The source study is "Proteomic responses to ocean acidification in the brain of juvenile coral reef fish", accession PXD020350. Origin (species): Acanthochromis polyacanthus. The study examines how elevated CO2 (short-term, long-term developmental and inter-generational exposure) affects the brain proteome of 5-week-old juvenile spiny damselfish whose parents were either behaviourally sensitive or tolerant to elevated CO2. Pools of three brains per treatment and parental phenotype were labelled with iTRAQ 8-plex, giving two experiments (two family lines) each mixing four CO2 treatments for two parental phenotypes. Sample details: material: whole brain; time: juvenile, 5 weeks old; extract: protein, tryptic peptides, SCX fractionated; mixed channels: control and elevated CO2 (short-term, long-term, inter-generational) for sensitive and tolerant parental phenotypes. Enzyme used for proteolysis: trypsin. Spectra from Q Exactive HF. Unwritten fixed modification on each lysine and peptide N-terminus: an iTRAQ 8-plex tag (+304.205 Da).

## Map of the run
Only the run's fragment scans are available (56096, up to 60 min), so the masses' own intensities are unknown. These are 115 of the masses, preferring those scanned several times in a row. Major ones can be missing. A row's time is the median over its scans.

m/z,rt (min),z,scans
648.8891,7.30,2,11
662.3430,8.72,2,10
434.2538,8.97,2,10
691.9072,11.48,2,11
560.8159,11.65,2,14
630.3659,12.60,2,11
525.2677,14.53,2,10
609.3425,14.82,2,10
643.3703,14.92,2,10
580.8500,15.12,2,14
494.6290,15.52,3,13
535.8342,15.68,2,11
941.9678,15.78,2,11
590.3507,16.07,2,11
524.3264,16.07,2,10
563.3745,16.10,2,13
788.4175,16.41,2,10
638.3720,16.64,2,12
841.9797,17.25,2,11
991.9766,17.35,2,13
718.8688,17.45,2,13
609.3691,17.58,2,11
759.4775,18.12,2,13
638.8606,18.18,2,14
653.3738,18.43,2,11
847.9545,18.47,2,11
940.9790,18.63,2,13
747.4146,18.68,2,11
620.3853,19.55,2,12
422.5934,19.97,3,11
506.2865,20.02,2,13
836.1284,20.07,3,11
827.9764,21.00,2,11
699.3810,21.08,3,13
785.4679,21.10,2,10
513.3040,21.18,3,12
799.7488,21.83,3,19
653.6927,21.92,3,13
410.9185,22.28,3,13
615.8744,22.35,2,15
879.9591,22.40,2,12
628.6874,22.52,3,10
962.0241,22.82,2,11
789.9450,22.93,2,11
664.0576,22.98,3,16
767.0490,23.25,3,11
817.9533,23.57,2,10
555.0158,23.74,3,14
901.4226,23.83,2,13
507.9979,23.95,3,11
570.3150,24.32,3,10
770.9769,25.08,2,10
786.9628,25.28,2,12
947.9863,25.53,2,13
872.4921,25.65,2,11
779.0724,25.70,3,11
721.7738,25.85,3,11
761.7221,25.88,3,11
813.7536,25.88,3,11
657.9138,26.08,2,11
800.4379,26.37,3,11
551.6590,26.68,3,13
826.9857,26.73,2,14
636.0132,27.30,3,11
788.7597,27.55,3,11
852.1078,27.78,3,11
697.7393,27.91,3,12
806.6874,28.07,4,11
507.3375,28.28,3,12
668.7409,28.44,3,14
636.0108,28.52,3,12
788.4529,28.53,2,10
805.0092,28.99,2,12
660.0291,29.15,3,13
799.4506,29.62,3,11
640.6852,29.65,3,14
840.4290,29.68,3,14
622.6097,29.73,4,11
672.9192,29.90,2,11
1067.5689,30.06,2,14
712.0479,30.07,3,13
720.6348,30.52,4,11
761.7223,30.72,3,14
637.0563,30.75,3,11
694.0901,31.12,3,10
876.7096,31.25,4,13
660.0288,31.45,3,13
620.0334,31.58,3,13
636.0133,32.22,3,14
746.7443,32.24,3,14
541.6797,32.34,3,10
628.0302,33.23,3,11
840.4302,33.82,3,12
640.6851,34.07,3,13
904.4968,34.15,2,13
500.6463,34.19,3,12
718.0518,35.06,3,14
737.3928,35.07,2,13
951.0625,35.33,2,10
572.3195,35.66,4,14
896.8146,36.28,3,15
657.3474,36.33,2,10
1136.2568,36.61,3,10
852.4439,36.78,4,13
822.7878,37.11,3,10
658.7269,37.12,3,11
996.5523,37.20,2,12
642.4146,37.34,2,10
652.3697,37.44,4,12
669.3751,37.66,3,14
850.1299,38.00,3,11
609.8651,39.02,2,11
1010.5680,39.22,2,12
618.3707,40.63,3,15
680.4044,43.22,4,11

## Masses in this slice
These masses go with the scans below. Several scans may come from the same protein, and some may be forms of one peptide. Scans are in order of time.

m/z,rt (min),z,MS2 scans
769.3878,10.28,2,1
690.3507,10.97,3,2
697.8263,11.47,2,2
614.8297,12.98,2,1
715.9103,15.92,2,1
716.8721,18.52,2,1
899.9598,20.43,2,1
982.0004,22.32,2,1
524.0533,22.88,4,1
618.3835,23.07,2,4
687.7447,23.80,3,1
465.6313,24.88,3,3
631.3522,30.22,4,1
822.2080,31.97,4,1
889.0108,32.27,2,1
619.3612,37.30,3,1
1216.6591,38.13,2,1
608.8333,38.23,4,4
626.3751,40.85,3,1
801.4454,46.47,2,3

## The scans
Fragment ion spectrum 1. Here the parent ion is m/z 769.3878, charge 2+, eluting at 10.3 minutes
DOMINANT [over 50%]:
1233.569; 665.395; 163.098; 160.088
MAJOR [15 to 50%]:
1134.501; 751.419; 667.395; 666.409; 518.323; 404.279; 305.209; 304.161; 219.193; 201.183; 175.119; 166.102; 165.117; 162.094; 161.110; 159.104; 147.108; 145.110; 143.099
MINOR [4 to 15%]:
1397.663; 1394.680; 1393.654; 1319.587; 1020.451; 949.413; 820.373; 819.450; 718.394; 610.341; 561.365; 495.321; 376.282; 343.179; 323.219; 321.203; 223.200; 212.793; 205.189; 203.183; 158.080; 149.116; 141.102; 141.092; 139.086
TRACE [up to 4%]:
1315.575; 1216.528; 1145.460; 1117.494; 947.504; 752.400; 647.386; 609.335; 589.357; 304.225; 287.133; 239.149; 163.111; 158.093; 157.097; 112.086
Peak labels: 175.119 y1 +R | 304.161 y2 +E | 820.373 y7 | 949.413 y8 +E | 1020.451 y9 +A | 1134.501 y10 +N | 404.279 b1 +V | 518.323 b2 +N | 589.357 b3 +A | 718.394 b4 +E | 819.450 b5 +T | 947.504 b6 +Q | 158.093 y1-17 | 287.133 y2-17 | 376.282 a1 | 561.365 a3 | 112.086 immonium R-17 | 305.209 intact tag
Peptide matches:
  VNAETQSAEER | 99%

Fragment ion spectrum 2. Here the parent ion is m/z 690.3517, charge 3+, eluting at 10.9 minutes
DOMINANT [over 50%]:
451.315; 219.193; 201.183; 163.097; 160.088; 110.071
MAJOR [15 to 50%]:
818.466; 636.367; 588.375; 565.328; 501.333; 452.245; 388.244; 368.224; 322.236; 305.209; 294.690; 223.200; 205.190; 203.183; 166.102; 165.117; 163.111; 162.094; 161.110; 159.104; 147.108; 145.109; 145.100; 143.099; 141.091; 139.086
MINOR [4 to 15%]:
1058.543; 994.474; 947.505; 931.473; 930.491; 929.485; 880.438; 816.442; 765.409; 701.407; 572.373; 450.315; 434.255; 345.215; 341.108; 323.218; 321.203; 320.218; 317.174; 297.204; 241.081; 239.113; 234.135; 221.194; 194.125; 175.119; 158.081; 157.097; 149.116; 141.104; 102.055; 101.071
Peak labels: 451.315 y1 +K | 588.375 y2 +H | 294.690 y2^2+ | 345.215 y3^2+ +T | 818.466 y4 +E | 947.505 y5 +E | 452.245 b1 +M[Oxidation] | 565.328 b2 +I | 636.367 b3 +A | 765.409 b4 +E | 880.438 b5 +D | 994.474 b6 +N | 929.485 y5-18 | 930.491 y5-17 | 1058.543 y6-17 | 501.333 b2-64 | 572.373 b3-64 | 701.407 b4-64 | 816.442 b5-64 | 101.071 immonium Q | 102.055 immonium E | 110.071 immonium H | 305.209 intact tag
Peptide matches:
  M[Oxidation]IAEDNQEETHK | 99%

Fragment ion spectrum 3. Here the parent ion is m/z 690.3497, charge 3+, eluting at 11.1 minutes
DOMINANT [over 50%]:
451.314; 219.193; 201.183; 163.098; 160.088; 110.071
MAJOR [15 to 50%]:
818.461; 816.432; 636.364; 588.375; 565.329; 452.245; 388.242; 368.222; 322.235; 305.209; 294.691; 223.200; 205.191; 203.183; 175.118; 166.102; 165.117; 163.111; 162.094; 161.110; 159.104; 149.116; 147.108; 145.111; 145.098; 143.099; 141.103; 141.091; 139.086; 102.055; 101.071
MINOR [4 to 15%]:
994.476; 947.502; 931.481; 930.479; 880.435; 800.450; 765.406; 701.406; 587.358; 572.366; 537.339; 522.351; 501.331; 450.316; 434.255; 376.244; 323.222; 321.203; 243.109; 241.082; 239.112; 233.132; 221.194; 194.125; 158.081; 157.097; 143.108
The same precursor as scan 2 and at about the same time. Shared peaks include scan 2's b4, b5, b6, y1, y2, y2^2+, y4 and y5.
Peak labels: 451.314 y1 +K | 588.375 y2 +H | 294.691 y2^2+ | 818.461 y4 +ET | 947.502 y5 +E | 452.245 b1 +M[Oxidation] | 565.329 b2 +I | 636.364 b3 +A | 765.406 b4 +E | 880.435 b5 +D | 994.476 b6 +N | 800.450 y4-18 | 930.479 y5-17 | 501.331 b2-64 | 572.366 b3-64 | 701.406 b4-64 | 816.432 b5-64 | 537.339 a2 | 101.071 immonium Q | 102.055 immonium E | 110.071 immonium H | 305.209 intact tag | 931.481 y5-17 isotope
Peptide matches:
  M[Oxidation]IAEDNQEETHK | 99%

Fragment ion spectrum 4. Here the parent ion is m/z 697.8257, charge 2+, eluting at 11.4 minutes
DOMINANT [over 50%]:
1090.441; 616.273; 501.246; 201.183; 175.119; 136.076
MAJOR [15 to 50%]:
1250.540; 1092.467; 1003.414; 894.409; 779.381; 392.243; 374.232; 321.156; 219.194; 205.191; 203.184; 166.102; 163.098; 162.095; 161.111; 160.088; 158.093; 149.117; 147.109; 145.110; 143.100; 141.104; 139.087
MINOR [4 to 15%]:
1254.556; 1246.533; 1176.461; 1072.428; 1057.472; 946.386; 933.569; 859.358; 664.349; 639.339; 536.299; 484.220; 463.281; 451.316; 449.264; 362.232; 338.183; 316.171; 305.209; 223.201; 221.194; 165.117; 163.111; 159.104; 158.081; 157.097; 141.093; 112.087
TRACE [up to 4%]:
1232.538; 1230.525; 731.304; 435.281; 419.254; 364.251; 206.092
Peak labels: 175.119 y1 +R | 338.183 y2 +Y | 501.246 y3 +Y | 616.273 y4 +D | 731.304 y5 +D | 859.358 y7 +GA | 946.386 y8 +S | 1003.414 y9 +G | 392.243 b1 +S | 449.264 b2 +G | 536.299 b3 +S | 664.349 b5 +GA | 779.381 b6 +D | 894.409 b7 +D | 1057.472 b8 +Y | 158.093 y1-17 | 321.156 y2-17 | 484.220 y3-17 | 364.251 a1 | 112.087 immonium R-17 | 136.076 immonium Y
Peptide matches:
  SGSGADDYYR | 99%

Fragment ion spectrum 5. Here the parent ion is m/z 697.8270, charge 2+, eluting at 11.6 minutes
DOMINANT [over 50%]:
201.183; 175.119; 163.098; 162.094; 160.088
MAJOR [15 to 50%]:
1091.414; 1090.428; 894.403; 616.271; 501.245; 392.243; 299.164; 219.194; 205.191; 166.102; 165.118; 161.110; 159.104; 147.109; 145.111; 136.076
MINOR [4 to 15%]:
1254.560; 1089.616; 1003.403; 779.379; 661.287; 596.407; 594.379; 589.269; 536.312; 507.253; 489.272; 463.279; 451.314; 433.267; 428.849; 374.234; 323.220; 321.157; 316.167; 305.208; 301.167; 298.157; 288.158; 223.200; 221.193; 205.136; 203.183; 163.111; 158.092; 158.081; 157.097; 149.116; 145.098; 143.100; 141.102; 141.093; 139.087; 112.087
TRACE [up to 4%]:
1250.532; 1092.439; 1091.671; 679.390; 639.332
Same precursor as scan 4 and at about the same time. The peaks in common include that scan's b1, b6, b7, y1, y3, y4 and y9.
Peak labels: 175.119 y1 +R | 501.245 y3 +YY | 616.271 y4 +D | 1003.403 y9 | 392.243 b1 +S | 779.379 b6 | 894.403 b7 +D | 158.092 y1-17 | 321.157 y2-17 | 112.087 immonium R-17 | 136.076 immonium Y
Peptide matches:
  SGSGADDYYR | 90%

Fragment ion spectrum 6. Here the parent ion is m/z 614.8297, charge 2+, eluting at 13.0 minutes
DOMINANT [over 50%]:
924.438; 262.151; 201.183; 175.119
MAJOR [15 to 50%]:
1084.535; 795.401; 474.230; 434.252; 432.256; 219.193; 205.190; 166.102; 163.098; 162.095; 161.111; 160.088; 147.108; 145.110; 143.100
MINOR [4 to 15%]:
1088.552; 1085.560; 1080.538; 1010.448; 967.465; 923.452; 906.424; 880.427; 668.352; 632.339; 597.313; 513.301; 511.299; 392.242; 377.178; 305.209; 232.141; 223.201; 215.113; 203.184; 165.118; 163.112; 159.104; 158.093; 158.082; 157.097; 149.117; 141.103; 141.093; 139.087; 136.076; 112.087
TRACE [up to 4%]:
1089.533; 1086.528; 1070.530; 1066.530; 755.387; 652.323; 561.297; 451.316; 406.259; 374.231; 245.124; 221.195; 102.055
Peak labels: 175.119 y1 +R | 232.141 y2 +G | 432.256 y4 +TV | 561.297 y5 +E | 632.339 y6 +A | 795.401 y7 +Y | 434.252 b1 +E | 597.313 b2 +Y | 668.352 b3 +A | 158.093 y1-17 | 215.113 y2-17 | 880.427 b5-18 | 406.259 a1 | 102.055 immonium E | 112.087 immonium R-17 | 136.076 immonium Y
Peptide matches:
  EYAETVGR | 99%

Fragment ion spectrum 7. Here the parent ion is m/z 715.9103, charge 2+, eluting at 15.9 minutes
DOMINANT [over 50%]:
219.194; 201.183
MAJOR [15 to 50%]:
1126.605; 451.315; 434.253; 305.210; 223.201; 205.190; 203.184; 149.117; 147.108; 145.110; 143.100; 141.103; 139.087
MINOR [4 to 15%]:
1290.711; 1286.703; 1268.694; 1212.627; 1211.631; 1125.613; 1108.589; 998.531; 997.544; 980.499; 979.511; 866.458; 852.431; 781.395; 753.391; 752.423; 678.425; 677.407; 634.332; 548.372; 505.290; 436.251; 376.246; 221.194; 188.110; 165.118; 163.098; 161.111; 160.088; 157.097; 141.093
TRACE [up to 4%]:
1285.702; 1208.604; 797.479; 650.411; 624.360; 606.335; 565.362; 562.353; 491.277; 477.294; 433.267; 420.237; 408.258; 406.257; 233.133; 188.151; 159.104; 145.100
Peak labels: 451.315 y1 +K | 650.411 y3 +AQ | 797.479 y4 +F | 434.253 b1 +E | 505.290 b2 +A | 634.332 b3 +E | 781.395 b4 +F | 852.431 b5 +A | 980.499 b6 +Q | 562.353 y2-17 | 406.257 a1 | 477.294 a2 | 606.335 a3 | 305.210 intact tag
Peptide matches:
  EAEFAQK | 99%

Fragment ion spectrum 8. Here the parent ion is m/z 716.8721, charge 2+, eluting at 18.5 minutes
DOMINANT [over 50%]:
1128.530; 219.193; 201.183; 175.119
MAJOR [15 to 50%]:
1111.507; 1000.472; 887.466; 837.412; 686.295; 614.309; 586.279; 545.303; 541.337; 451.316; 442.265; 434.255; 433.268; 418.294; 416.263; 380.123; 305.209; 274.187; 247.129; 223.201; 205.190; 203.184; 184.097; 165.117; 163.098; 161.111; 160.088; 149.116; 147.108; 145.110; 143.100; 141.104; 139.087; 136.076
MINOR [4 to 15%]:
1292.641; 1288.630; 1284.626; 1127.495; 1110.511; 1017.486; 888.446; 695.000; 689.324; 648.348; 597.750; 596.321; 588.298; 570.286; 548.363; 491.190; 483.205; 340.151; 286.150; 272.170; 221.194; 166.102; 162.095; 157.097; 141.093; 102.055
Peak labels: 175.119 y1 +R | 416.263 y3 +LQ | 545.303 y4 +E | 837.412 y6 +YE | 1000.472 y7 +Y | 433.268 b1 +Q | 888.446 b4 +YYE | 1017.486 b5 +E | 286.150 y2-17 | 102.055 immonium E | 136.076 immonium Y
Peptide matches:
  QYYEELQR | 99%

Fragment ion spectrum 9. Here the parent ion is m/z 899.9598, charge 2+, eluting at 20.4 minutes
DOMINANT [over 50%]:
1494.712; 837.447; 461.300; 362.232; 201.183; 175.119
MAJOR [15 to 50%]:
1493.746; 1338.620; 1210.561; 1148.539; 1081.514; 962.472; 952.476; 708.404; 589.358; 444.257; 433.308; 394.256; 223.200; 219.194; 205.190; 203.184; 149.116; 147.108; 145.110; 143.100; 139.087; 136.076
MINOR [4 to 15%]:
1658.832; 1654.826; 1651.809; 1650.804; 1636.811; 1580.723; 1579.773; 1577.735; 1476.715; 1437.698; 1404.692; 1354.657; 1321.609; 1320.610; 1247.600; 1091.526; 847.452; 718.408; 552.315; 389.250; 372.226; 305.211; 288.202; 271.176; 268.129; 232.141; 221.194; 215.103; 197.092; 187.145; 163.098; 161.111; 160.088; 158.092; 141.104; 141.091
Peak labels: 175.119 y1 +R | 288.202 y2 +I | 389.250 y3 +T | 552.315 y4 +Y | 708.404 y6 +GV | 837.447 y7 +E | 952.476 y8 +D | 1081.514 y9 +E | 1210.561 y10 +E | 1338.620 y11 +Q | 1437.698 y12 +V | 362.232 b1 +G | 461.300 b2 +V | 589.358 b3 +Q | 718.408 b4 +E | 847.452 b5 +E | 962.472 b6 +D | 1091.526 b7 +E | 1148.539 b8 +G | 1247.600 b9 +V | 158.092 y1-17 | 271.176 y2-17 | 372.226 y3-17 | 1320.610 y11-18 | 1321.609 y11-17 | 1494.712 b11-17 | 433.308 a2 | 136.076 immonium Y | 305.211 intact tag
Peptide matches:
  GVQEEDEGVYTIR | 99%

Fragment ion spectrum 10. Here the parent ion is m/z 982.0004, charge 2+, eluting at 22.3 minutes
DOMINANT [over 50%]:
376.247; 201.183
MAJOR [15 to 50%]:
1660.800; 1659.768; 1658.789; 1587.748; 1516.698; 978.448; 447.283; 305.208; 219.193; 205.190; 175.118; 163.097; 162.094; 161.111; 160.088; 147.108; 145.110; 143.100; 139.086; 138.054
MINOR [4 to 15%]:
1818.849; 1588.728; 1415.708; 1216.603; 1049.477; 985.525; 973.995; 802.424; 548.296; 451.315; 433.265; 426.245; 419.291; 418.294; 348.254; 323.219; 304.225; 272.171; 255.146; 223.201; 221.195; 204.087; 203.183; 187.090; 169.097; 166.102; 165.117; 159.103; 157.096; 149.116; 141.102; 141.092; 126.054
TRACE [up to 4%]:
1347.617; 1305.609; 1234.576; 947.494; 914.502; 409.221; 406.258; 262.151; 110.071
Peak labels: 175.118 y1 +R | 272.171 y2 +P | 978.448 y8 | 1049.477 y9 +A | 1234.576 y11 +GQ | 1305.609 y12 +A | 1516.698 y14 +PN | 1587.748 y15 +A | 376.247 b1 +A | 447.283 b2 +A | 914.502 b7 | 985.525 b8 +A | 255.146 y2-17 | 348.254 a1 | 419.291 a2
Peptide matches:
  AAPNAGQAPPMSMYPR | 90%

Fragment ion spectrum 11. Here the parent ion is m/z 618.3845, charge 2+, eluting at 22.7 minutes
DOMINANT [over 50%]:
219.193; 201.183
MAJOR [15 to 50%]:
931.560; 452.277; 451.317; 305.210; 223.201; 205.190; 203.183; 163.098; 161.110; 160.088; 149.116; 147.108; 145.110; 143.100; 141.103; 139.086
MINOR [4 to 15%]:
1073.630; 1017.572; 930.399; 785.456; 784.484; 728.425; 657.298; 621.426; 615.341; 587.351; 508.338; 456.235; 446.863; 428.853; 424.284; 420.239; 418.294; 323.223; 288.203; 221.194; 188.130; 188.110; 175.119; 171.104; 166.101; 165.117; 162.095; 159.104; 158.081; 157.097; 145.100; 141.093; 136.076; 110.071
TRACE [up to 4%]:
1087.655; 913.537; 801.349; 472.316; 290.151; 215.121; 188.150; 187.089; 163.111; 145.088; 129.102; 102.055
Peak labels: none made
Peptide matches: not identified

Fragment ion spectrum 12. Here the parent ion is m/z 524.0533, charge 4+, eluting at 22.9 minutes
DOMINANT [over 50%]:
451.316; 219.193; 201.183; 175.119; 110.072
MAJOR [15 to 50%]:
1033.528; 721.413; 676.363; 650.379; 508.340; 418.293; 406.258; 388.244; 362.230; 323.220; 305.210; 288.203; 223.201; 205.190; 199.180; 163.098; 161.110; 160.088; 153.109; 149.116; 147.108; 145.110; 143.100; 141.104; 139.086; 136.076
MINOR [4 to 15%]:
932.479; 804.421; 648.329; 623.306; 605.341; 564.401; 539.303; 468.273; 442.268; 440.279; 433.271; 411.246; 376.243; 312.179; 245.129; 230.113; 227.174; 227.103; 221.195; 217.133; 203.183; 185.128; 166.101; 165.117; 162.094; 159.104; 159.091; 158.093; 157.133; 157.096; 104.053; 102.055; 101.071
Peak labels: 175.119 y1 +R | 312.179 y2 +H | 411.246 y3 +V | 539.303 y4 +Q | 676.363 y5 +H | 804.421 y6 +Q | 932.479 y7 +Q | 1033.528 y8 +T | 406.258 b1 +T | 650.379 b3 +PF | 721.413 b4 +A | 158.093 y1-17 | 101.071 immonium Q | 110.072 immonium H | 305.210 intact tag
Peptide matches:
  TPFAIIITQQHQVHR | 99%

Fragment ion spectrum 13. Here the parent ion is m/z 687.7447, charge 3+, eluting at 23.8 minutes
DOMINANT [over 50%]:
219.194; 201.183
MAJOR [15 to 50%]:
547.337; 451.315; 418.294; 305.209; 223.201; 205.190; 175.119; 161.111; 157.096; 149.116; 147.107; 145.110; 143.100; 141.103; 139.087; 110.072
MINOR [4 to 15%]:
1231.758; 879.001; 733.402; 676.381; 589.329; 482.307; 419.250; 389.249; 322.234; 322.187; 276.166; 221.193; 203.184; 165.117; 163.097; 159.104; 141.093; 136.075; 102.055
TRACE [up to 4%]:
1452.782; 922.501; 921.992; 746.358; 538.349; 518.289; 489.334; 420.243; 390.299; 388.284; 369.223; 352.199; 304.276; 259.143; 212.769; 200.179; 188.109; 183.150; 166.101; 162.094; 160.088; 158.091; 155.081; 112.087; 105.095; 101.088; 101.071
Peak labels: 175.119 y1 +R | 276.166 y2 +T | 389.249 y3 +L | 518.289 y4 +E | 589.329 y5 +A | 1231.758 y8 +PLK | 418.294 b1 +L | 547.337 b2 +E | 676.381 b3 +E | 733.402 b4 +G | 158.091 y1-17 | 259.143 y2-17 | 390.299 a1 | 102.055 immonium E | 112.087 immonium R-17
Peptide matches:
  LEEGPPLKAELTR | 99%

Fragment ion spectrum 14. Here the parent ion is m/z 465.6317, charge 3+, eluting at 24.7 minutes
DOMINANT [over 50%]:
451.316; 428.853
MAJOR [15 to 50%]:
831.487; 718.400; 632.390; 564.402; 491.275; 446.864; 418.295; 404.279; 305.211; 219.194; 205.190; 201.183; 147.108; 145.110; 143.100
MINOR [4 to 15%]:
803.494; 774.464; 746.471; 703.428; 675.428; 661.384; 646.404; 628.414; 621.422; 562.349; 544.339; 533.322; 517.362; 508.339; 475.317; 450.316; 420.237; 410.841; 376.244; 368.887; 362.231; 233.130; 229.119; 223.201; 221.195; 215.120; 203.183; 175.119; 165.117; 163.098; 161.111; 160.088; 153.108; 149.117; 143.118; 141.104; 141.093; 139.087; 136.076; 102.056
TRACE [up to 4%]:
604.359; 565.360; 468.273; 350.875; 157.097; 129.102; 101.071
Peak labels: 451.316 y1 +K | 564.402 y2 +I | 376.244 b1 +A | 491.275 b2 +D | 604.359 b3 +L | 661.384 b4 +G | 718.400 b5 +G | 831.487 b6 +L | 803.494 a6 | 305.211 intact tag
Peptide matches:
  ADLGGLIK | 85%
  VELGQIK | 10%
  DALNILK | 5%
The fragments do not clearly separate these candidates.

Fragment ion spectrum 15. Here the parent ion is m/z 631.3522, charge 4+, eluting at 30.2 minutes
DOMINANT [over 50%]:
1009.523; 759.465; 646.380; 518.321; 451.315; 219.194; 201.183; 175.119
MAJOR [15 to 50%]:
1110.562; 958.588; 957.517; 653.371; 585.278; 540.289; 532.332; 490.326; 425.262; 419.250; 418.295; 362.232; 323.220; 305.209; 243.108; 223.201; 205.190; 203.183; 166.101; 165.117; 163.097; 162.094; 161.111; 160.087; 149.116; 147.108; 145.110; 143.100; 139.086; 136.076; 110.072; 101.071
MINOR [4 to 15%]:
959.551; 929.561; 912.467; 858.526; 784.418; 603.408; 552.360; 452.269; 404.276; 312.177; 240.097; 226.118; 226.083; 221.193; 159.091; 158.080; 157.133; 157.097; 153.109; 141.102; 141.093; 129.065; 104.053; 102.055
Peak labels: 175.119 y1 +R | 312.177 y2 +H | 425.262 y3 +I | 540.289 y4 +D | 653.371 y5 +L | 784.418 y6 +M | 912.467 y8 +GA | 1009.523 y9 +P | 1110.562 y10 +T | 362.232 b1 +G | 419.250 b2 +G | 518.321 b3 +V | 646.380 b4 +Q | 759.465 b5 +L | 858.526 b6 +V | 929.561 b7 +A | 490.326 a3 | 226.118 int. PGA | 101.071 immonium Q | 104.053 immonium M | 110.072 immonium H | 305.209 intact tag
Peptide matches:
  GGVQLVALNQQTPGAMLDIHR | 99%

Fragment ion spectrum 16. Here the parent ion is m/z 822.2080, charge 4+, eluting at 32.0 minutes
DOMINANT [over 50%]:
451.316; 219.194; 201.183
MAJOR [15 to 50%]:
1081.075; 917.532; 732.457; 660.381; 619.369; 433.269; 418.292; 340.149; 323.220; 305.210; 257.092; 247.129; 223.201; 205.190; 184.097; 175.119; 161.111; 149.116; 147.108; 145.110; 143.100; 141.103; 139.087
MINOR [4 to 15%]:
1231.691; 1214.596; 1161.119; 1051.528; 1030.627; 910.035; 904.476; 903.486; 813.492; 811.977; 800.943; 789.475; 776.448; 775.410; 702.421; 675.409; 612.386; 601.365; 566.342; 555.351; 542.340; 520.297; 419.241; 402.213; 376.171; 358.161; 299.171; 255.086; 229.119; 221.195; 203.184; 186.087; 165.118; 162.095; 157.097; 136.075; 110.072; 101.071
Peak labels: 451.316 y1 +K | 566.342 y2 +D | 800.943 y8^2+ | 433.269 b1 +Q | 520.297 b2 +S | 619.369 b3 +V | 732.457 b4 +L | 789.475 b5 +G | 917.532 b6 +Q | 1231.691 b9 +LSN | 101.071 immonium Q | 305.210 intact tag
Peptide matches:
  QSVLGQLSNIQNVDMDQLKDK | 99%

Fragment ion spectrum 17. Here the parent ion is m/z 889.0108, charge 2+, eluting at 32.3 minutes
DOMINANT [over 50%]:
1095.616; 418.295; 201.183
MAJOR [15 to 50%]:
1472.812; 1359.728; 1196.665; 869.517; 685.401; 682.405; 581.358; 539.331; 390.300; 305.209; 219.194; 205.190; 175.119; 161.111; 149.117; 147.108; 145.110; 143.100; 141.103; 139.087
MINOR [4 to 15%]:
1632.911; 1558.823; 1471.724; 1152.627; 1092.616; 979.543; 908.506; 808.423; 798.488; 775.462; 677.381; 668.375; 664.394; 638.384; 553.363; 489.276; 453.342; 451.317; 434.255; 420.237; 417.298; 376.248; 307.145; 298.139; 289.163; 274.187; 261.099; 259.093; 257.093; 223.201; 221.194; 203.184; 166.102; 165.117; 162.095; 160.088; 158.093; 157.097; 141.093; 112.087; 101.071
Peak labels: 175.119 y1 +R | 289.163 y3 +GG | 489.276 y5 +SL | 685.401 y7 +PV | 798.488 y8 +L | 869.517 y9 +A | 1095.616 y11 +PE | 1196.665 y12 +T | 1359.728 y13 +Y | 418.295 b1 +L | 581.358 b2 +Y | 682.405 b3 +T | 908.506 b5 +PE | 979.543 b6 +A | 1092.616 b7 +L | 158.093 y1-17 | 668.375 y7-17 | 664.394 b3-18 | 390.300 a1 | 553.363 a2 | 298.139 int. PEA | 112.087 immonium R-17
Peptide matches:
  LYTPEALPVSLGGR | 99%

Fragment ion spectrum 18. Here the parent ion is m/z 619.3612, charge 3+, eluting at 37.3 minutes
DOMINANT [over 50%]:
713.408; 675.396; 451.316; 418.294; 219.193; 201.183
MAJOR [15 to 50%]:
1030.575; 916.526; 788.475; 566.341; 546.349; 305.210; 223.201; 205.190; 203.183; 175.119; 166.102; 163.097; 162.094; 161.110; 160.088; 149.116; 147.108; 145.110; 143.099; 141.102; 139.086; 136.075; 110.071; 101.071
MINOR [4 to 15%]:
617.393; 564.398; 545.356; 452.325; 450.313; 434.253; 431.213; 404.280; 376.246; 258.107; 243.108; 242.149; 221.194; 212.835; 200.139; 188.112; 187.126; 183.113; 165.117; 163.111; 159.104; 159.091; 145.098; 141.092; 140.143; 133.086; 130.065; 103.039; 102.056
Peak labels: 451.316 y1 +K | 566.341 y2 +D | 713.408 y3 +F | 418.294 b1 +L | 546.349 b2 +Q | 675.396 b3 +E | 788.475 b4 +L | 916.526 b5 +Q | 1030.575 b6 +N | 101.071 immonium Q | 102.056 immonium E | 305.210 intact tag
Peptide matches:
  LQELQNIFDK | 99%

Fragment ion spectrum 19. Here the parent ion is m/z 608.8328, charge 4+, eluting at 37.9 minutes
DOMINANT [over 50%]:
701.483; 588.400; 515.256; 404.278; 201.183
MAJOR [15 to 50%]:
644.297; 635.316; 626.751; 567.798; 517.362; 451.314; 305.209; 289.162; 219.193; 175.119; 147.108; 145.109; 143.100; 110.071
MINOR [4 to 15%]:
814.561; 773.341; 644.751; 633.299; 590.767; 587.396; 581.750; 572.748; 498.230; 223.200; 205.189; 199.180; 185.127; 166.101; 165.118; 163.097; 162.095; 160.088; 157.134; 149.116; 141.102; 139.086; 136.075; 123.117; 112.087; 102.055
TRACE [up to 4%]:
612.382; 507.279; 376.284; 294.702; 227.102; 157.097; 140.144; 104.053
Peak labels: 175.119 y1 +R | 404.278 b1 +V | 517.362 b2 +L | 588.400 b3 +A | 701.483 b4 +L | 376.284 a1 | 102.055 immonium E | 104.053 immonium M | 110.071 immonium H | 112.087 immonium R-17
Peptide matches:
  VLALSELSM[Oxidation]HSENLLLEGR isolated at M+1 | 30%

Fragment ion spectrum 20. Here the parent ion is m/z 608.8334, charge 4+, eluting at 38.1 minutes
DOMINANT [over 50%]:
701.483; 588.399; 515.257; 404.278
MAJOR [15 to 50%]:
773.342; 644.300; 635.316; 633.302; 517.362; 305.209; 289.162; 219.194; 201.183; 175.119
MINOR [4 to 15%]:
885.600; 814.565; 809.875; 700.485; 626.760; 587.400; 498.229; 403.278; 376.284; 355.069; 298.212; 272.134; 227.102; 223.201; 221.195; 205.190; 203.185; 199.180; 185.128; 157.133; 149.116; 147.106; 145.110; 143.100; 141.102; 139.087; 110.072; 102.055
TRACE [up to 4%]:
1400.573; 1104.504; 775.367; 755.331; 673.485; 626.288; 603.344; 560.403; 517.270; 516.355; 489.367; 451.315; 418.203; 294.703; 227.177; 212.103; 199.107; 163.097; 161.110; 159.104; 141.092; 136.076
Peak labels: 175.119 y1 +R | 404.278 b1 +V | 517.362 b2 +L | 588.399 b3 +A | 701.483 b4 +L | 376.284 a1 | 489.367 a2 | 560.403 a3 | 673.485 a4 | 157.133 int. LA-28 | 185.128 int. LA | 298.212 int. LAL | 102.055 immonium E | 110.072 immonium H | 305.209 intact tag
Peptide matches:
  VLALSELSM[Oxidation]HSENLLLEGR isolated at M+1 | 35%

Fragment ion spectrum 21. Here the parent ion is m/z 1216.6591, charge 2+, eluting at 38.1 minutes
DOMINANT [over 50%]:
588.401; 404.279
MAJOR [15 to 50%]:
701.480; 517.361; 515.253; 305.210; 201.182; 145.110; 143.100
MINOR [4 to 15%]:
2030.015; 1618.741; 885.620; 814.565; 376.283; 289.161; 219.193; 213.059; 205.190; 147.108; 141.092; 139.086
Peak labels: 404.279 b1 +V | 517.361 b2 +L | 588.401 b3 +A | 701.480 b4 +L | 376.283 a1 | 305.210 intact tag
Peptide matches:
  VLALSELSM[Oxidation]HSENLLLEGR isolated at M+1 | 55%

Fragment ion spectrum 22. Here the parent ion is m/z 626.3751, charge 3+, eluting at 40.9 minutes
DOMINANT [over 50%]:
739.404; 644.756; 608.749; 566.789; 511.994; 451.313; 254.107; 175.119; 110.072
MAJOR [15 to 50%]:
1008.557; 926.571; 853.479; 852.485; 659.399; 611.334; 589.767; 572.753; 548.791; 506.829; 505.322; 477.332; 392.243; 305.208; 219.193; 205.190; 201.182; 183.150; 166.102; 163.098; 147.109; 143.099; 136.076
Peak labels: 175.119 y1 +R | 611.334 y4 +WLH | 739.404 y6 +GA | 852.485 y7 +I | 1008.557 y9 +GV | 392.243 b1 +S | 505.322 b2 +L | 659.399 b4 +PG | 926.571 b7 +PLG | 477.332 a2 | 110.072 immonium H
Peptide matches:
  SLPGPLGVIGAWLHR | 99%

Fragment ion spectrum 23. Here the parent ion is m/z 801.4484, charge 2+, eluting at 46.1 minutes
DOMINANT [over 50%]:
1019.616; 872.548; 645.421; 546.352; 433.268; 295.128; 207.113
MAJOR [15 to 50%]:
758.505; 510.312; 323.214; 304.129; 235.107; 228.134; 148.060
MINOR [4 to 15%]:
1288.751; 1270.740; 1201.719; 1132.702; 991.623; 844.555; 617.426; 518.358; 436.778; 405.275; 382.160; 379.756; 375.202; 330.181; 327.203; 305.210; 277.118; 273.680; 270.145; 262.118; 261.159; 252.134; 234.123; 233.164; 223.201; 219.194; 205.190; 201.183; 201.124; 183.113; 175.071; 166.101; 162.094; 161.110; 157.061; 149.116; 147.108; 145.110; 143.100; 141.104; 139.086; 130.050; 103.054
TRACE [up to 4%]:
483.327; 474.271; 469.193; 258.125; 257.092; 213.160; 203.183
Peak labels: none made
Peptide matches: not identified
Seems to contain ions of: QIVLNFLSSFE, charge 2, m/z 800.95; its peaks: 148.060 y1 | 295.128 y2 | 382.160 y3 | 469.193 y4 | 546.352 b2 | 645.421 b3 | 758.505 b4 | 872.548 b5 | 1019.616 b6 | 1132.702 b7

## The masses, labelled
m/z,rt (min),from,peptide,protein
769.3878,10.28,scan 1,VNAETQSAEER,SYNE1
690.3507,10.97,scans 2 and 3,M[Oxidation]IAEDNQEETHK,Complexin 3b (A0A3Q1F6R4)
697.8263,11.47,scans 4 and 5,SGSGADDYYR,Nuclear receptor coactivator 5 (A0A3Q1EL32)
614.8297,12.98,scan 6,EYAETVGR,Nuclear receptor coactivator 5 (A0A3Q1EL32)
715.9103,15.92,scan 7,EAEFAQK,Complexin 3b (A0A3Q1F6R4)
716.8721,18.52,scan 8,QYYEELQR,Nuclear receptor coactivator 5 (A0A3Q1EL32)
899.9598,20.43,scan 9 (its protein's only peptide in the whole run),GVQEEDEGVYTIR,Uncharacterized LOC110956396 (A0A3Q1G0X7) (rests on one peptide)
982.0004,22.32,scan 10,AAPNAGQAPPMSMYPR,Nuclear receptor coactivator 5 (A0A3Q1EL32)
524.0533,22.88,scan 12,TPFAIIITQQHQVHR,Nuclear receptor coactivator 5 (A0A3Q1EL32)
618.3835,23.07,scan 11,unknown,-
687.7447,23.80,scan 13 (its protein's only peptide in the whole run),LEEGPPLKAELTR,Pyruvate dehydrogenase E1 component subunit alpha (A0A3Q1I135) (rests on one peptide)
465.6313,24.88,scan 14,ADLGGLIK,Phosphoinositide phospholipase C (A0A3Q1F6K2)
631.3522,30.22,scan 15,GGVQLVALNQQTPGAMLDIHR,Phosphoinositide phospholipase C (A0A3Q1F6K2)
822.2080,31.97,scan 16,QSVLGQLSNIQNVDMDQLKDK,Complexin 3b (A0A3Q1F6R4)
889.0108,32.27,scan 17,LYTPEALPVSLGGR,Phosphoinositide phospholipase C (A0A3Q1F6K2)
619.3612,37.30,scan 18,LQELQNIFDK,SYNE1
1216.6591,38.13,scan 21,VLALSELSM[Oxidation]HSENLLLEGR isolated at M+1 (uncertain),"SYNE1, if the peptide is right"
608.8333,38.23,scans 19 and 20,VLALSELSM[Oxidation]HSENLLLEGR isolated at M+1 (only a guess),"SYNE1, if the peptide is right"
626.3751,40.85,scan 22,SLPGPLGVIGAWLHR,SYNE1
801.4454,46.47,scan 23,unknown,-

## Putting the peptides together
- Scans 1, 18 and 22: 3 peptides of Spectrin repeat containing, nuclear envelope 1b (SYNE1, A0A3Q1EXE8). These scans cover residues 383-397, 4484-4493 and 4752-4762 of its 8635 residues. Scans 19, 20 and 21 may belong here too.
- Scans 2, 3, 7 and 16: 3 peptides of Complexin 3b (A0A3Q1F6R4). These scans cover residues 57-63 and 106-138 of its 156 residues.
- Scans 4, 5, 6, 8, 10 and 12: 5 peptides of Nuclear receptor coactivator 5 (A0A3Q1EL32). These scans cover residues 195-204, 242-249, 271-278, 310-324 and 609-624 of its 626 residues.
- Scans 14, 15 and 17: 3 peptides of Phosphoinositide phospholipase C (A0A3Q1F6K2). These scans cover residues 426-433, 532-545 and 723-743 of its 1164 residues.